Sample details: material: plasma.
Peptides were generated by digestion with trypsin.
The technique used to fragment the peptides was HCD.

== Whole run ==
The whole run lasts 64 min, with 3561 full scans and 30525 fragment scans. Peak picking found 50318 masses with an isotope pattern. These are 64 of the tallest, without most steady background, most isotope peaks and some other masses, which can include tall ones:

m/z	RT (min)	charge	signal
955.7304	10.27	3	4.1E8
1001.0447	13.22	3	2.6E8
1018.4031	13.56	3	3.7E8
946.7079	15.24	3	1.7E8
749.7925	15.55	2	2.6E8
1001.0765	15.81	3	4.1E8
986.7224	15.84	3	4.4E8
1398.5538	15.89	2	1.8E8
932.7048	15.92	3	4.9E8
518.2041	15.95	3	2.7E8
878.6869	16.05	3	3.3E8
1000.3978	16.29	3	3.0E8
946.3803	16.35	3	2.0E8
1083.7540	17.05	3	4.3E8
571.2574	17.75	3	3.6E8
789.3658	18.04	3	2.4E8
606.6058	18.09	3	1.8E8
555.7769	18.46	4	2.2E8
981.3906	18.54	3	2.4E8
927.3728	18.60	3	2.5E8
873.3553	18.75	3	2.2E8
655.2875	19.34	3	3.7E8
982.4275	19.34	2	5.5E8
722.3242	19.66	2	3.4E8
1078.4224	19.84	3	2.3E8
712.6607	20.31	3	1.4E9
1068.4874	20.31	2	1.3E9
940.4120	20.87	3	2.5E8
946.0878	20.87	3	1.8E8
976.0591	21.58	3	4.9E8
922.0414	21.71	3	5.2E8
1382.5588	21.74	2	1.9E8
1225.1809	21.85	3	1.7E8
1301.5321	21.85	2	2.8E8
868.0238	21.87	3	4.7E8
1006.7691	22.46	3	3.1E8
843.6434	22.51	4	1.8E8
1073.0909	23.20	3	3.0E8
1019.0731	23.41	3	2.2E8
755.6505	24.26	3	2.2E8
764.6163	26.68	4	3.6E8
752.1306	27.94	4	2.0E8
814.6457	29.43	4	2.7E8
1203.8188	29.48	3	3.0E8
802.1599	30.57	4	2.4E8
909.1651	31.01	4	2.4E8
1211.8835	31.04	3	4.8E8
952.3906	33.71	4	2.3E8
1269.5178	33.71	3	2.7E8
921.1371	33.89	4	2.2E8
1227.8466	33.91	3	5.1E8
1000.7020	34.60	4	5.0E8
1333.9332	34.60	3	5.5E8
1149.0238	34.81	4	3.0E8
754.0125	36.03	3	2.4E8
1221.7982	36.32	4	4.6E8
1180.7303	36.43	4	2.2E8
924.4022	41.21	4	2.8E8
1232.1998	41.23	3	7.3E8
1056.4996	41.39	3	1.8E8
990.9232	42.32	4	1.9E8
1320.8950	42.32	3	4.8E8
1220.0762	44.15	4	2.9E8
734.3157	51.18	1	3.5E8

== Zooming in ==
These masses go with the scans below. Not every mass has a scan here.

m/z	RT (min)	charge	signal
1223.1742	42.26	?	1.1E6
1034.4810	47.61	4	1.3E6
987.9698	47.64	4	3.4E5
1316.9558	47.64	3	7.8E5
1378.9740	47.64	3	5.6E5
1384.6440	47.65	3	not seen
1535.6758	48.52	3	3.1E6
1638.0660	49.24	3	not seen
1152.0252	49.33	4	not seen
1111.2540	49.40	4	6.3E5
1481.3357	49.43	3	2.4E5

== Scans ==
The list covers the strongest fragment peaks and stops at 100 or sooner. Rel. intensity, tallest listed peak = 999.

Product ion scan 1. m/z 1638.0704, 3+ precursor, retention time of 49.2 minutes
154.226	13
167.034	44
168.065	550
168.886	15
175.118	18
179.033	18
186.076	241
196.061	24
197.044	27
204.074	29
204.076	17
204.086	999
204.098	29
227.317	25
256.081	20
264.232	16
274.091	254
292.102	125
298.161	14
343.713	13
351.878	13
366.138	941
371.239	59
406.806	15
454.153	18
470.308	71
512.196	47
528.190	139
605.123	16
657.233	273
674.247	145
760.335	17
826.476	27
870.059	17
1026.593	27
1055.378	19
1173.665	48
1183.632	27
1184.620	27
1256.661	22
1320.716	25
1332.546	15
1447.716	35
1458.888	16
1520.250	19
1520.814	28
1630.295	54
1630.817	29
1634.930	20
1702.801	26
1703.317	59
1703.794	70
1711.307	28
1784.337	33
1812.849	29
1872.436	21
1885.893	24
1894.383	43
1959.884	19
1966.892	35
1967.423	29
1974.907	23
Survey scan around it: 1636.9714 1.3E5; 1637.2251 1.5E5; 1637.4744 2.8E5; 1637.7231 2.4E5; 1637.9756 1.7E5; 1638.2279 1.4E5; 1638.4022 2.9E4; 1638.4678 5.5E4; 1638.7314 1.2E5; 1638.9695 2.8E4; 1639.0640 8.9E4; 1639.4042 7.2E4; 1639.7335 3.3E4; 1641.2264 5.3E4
Proposed sequence: VSNQTLSLFFTVLQDVPVR carrying about 2749 Da of N-glycan of unsettled composition
Match confidence: fairly high
What each peak is: HexNAc-2H2O oxonium (168.065) | y1 (175.118) | HexNAc-H2O oxonium (186.076) | HexNAc oxonium (204.086) | NeuAc-H2O oxonium (274.091) | NeuAc oxonium (292.102) | HexHexNAc oxonium (366.138) | y3 (371.239) | y4 (470.308) | HexHexNAcFuc oxonium (512.196) | Hex2HexNAc oxonium (528.190) | HexHexNAcNeuAc oxonium (657.233) | y7 (826.476) | y9 (1026.593) | y10 (1173.665) | Y1++ (1183.632) | Y1+Fuc++ (1256.661) | y11 (1320.716)

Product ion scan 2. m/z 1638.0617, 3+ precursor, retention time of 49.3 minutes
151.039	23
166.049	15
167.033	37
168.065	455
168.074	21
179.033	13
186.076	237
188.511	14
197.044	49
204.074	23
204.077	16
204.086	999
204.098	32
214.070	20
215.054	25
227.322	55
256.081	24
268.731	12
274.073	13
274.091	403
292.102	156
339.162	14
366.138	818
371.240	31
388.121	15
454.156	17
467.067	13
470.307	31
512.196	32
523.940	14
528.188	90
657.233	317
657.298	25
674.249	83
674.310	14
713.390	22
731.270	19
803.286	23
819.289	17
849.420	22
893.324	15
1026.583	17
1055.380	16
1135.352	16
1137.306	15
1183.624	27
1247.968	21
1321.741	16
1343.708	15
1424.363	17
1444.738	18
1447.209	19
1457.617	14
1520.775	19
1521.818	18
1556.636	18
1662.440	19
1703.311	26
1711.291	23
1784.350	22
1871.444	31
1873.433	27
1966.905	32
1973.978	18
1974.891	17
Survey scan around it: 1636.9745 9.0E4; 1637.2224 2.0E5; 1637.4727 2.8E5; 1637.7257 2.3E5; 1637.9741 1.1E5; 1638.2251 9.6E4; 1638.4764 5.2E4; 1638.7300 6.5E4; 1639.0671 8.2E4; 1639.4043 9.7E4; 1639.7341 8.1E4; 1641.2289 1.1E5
Proposed sequence: VSN[+2748.9728]QTLSLFFTVLQDVPVR
Match confidence: fairly high
What each peak is: HexNAc-2H2O oxonium (168.065) | HexNAc-H2O oxonium (186.076) | HexNAc oxonium (204.086) | NeuAc-H2O oxonium (274.091) | NeuAc oxonium (292.102) | HexHexNAc oxonium (366.138) | y3 (371.240) | y4 (470.307) | HexHexNAcFuc oxonium (512.196) | Hex2HexNAc oxonium (528.188) | HexHexNAcNeuAc oxonium (657.233) | y6 (713.390) | y9 (1026.583) | Y1++ (1183.624) | Y4++ (1447.209)

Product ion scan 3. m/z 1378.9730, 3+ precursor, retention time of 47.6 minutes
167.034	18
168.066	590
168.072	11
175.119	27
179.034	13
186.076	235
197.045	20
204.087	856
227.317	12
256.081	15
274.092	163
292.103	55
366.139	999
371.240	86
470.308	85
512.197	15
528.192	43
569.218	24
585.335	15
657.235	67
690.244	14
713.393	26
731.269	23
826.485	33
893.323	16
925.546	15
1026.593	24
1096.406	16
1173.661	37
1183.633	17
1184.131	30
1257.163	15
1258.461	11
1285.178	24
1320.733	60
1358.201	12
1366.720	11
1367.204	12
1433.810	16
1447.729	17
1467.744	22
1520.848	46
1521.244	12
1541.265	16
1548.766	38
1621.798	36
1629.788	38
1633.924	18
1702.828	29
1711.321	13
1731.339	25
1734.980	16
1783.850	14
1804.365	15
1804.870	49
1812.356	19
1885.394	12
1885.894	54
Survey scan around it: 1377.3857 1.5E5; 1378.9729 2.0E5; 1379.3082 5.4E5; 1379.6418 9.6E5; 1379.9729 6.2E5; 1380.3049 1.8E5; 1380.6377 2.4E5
Proposed sequence: VSNQTLSLFFTVLQDVPVR carrying about 1972 Da of N-glycan of unsettled composition
Match confidence: fairly high
What each peak is: HexNAc-2H2O oxonium (168.066) | y1 (175.119) | HexNAc-H2O oxonium (186.076) | HexNAc oxonium (204.087) | HexHexNAc oxonium (366.139) | y3 (371.240) | y4 (470.308) | HexHexNAcFuc oxonium (512.197) | Hex2HexNAc oxonium (528.192) | y5 (585.335) | y6 (713.393) | y7 (826.485) | y8 (925.546) | y9 (1026.593) | y10 (1173.661) | Y1++ (1183.633) | Y1++ isotope (1184.131) | Y2++ (1285.178) | y11 (1320.733) | Y2+Fuc++ (1358.201) | y12 (1433.810) | y13 (1520.848) | y14 (1633.924) | y15 (1734.980)

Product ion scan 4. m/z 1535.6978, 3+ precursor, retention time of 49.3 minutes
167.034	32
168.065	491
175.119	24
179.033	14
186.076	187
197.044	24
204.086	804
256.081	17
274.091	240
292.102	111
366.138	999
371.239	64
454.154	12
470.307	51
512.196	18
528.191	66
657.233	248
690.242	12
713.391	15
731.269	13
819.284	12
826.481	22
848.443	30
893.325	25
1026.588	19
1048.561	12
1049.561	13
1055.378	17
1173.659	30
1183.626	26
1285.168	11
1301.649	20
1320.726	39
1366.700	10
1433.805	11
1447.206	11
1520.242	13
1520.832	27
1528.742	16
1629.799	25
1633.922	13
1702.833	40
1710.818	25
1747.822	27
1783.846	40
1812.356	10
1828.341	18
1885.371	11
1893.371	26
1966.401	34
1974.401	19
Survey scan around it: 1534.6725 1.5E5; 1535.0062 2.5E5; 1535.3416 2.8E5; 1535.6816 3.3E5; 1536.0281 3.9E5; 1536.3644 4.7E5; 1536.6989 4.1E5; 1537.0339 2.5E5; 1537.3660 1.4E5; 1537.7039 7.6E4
Proposed sequence: VSNQTLSLFFTVLQDVPVR with an N-glycan of about 2442 Da, composition not settled
Match confidence: fairly high
What each peak is: HexNAc-2H2O oxonium (168.065) | y1 (175.119) | HexNAc-H2O oxonium (186.076) | HexNAc oxonium (204.086) | HexHexNAc oxonium (366.138) | y3 (371.239) | y4 (470.307) | HexHexNAcFuc oxonium (512.196) | Hex2HexNAc oxonium (528.191) | y6 (713.391) | y7 (826.481) | y9 (1026.588) | y10 (1173.659) | Y1++ (1183.626) | Y2++ (1285.168) | y11 (1320.726) | y12 (1433.805) | y13 (1520.832) | y14 (1633.922)

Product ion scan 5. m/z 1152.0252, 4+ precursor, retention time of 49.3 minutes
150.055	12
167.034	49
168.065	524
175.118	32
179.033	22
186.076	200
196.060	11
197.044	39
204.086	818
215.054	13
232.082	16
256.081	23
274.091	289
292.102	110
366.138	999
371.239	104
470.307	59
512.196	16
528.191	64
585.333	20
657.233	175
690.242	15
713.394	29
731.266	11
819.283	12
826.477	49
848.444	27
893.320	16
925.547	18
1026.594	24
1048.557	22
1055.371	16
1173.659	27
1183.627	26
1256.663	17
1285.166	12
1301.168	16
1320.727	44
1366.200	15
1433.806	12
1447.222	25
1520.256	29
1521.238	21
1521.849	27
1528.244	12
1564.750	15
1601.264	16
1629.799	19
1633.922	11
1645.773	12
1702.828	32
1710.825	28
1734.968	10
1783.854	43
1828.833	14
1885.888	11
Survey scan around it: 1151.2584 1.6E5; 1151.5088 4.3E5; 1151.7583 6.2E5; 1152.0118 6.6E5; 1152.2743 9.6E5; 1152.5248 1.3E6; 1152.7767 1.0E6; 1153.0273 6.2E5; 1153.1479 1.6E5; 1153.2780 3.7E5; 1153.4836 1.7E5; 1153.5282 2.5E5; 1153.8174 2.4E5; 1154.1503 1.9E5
Proposed sequence: VSNQTLSLFFTVLQDVPVR carrying about 2442 Da of N-glycan of unsettled composition
Match confidence: fairly high
What each peak is: HexNAc-2H2O oxonium (168.065) | y1 (175.118) | HexNAc-H2O oxonium (186.076) | HexNAc oxonium (204.086) | HexHexNAc oxonium (366.138) | y3 (371.239) | y4 (470.307) | HexHexNAcFuc oxonium (512.196) | Hex2HexNAc oxonium (528.191) | y5 (585.333) | y6 (713.394) | y7 (826.477) | y8 (925.547) | y9 (1026.594) | y10 (1173.659) | Y1++ (1183.627) | Y1+Fuc++ (1256.663) | Y2++ (1285.166) | y11 (1320.727) | Y3++ (1366.200) | y12 (1433.806) | Y4++ (1447.222) | Y5++ (1528.244) | y14 (1633.922) | y15 (1734.968)

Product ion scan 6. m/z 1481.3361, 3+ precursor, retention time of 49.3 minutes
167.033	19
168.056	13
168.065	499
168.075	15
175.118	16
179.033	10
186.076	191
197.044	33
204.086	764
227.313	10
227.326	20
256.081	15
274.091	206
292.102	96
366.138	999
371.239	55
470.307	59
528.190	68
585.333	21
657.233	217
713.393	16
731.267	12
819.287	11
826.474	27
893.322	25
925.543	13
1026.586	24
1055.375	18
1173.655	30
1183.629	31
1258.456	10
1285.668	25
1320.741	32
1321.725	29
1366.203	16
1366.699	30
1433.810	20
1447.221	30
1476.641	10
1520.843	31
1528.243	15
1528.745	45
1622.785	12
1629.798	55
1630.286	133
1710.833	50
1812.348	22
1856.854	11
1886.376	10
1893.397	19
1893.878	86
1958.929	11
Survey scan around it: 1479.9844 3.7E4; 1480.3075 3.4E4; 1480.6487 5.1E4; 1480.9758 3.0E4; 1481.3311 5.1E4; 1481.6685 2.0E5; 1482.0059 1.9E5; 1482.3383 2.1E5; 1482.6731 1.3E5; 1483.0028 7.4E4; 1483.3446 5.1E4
Proposed sequence: VSN[+2278.8092]QTLSLFFTVLQDVPVR
Match confidence: fairly high
What each peak is: HexNAc-2H2O oxonium (168.065) | y1 (175.118) | HexNAc-H2O oxonium (186.076) | HexNAc oxonium (204.086) | NeuAc-H2O oxonium (274.091) | NeuAc oxonium (292.102) | HexHexNAc oxonium (366.138) | y3 (371.239) | y4 (470.307) | Hex2HexNAc oxonium (528.190) | y5 (585.333) | HexHexNAcNeuAc oxonium (657.233) | y6 (713.393) | y7 (826.474) | y8 (925.543) | y9 (1026.586) | y10 (1173.655) | Y1++ (1183.629) | Y3++ (1366.203) | Y3++ isotope (1366.699) | y12 (1433.810) | Y4++ (1447.221) | y13 (1520.843) | Y5++ (1528.243) | Y5++ isotope (1528.745)

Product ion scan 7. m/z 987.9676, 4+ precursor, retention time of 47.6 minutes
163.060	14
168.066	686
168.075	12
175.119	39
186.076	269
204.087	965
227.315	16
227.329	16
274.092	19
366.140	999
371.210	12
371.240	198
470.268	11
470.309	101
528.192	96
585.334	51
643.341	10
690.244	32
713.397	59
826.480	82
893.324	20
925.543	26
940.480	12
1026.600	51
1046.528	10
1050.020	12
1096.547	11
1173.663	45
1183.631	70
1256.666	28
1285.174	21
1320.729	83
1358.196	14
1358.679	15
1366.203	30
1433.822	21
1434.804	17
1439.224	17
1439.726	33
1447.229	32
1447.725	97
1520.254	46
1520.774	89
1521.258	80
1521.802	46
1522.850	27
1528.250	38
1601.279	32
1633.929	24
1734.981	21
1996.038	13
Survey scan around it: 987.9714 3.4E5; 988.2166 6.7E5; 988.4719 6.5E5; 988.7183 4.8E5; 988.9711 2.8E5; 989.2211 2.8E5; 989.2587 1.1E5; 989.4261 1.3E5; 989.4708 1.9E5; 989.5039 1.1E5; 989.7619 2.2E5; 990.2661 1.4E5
Proposed sequence: VSNQTLSLFFTVLQDVPVR with an N-glycan of about 1785 Da, composition not settled, taking the precursor as the M+1 isotope peak
Match confidence: fairly high
What each peak is: HexNAc-2H2O oxonium (168.066) | y1 (175.119) | HexNAc-H2O oxonium (186.076) | HexNAc oxonium (204.087) | HexHexNAc oxonium (366.140) | y3 (371.240) | y4 (470.309) | Hex2HexNAc oxonium (528.192) | y5 (585.334) | b6 (643.341) | y6 (713.397) | y7 (826.480) | y8 (925.543) | y9 (1026.600) | y10 (1173.663) | Y1++ (1183.631) | Y2++ (1285.174) | y11 (1320.729) | Y3++ (1366.203) | y12 (1433.822) | Y4++ (1447.229) | Y4++ isotope (1447.725) | Y5++ (1528.250) | y14 (1633.929) | y15 (1734.981)

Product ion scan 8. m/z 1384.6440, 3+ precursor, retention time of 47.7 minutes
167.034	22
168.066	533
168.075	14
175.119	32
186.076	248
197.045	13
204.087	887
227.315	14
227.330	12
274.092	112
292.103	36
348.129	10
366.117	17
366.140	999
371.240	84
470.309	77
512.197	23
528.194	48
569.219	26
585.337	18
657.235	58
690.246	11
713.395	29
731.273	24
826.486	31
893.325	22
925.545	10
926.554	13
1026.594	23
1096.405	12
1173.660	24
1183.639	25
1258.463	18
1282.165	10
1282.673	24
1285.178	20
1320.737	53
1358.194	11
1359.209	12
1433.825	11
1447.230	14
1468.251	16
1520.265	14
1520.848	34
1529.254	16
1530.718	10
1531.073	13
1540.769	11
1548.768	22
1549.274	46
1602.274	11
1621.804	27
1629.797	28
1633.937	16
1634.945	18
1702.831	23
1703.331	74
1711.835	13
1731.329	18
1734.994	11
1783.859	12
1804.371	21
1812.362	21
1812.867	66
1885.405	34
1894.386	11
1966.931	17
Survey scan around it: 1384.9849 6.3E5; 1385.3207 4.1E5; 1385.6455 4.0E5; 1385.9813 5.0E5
Proposed sequence: VSNQTLSLFFTVLQDVPVR carrying about 1988 Da of N-glycan of unsettled composition, taking the precursor as the M+1 isotope peak
Match confidence: fairly high
What each peak is: HexNAc-2H2O oxonium (168.066) | y1 (175.119) | HexNAc-H2O oxonium (186.076) | HexNAc oxonium (204.087) | HexHexNAc oxonium (366.140) | y3 (371.240) | y4 (470.309) | Hex2HexNAc oxonium (528.194) | y5 (585.337) | y6 (713.395) | y7 (826.486) | y8 (925.545) | y9 (1026.594) | y10 (1173.660) | Y1++ (1183.639) | Y2++ (1285.178) | y11 (1320.737) | y12 (1433.825) | Y4++ (1447.230) | y13 (1520.848) | y14 (1633.937) | y14 isotope (1634.945) | y15 (1734.994)

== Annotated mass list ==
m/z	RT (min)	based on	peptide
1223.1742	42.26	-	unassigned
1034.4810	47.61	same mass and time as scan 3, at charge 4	VSNQTLSLFFTVLQDVPVR, glycosylated (about 1972 Da of glycan, composition uncertain)
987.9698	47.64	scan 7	VSNQTLSLFFTVLQDVPVR with an N-glycan of about 1785 Da, composition not settled, taking the precursor as the M+1 isotope peak
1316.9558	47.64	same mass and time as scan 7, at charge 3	VSNQTLSLFFTVLQDVPVR plus an N-glycan near 1785 Da; its composition is open, taking the precursor as the M+1 isotope peak
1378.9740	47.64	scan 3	VSNQTLSLFFTVLQDVPVR carrying about 1972 Da of N-glycan of unsettled composition
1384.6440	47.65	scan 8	VSNQTLSLFFTVLQDVPVR, glycosylated (about 1988 Da of glycan, composition uncertain), taking the precursor as the M+1 isotope peak
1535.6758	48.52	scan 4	VSNQTLSLFFTVLQDVPVR, glycosylated (about 2442 Da of glycan, composition uncertain)
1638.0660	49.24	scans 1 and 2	VSNQTLSLFFTVLQDVPVR plus an N-glycan near 2749 Da; its composition is open
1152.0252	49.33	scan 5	VSNQTLSLFFTVLQDVPVR with an N-glycan of about 2442 Da, composition not settled
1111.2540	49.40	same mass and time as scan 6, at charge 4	VSN[+2278.8092]QTLSLFFTVLQDVPVR
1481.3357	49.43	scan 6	VSN[+2278.8092]QTLSLFFTVLQDVPVR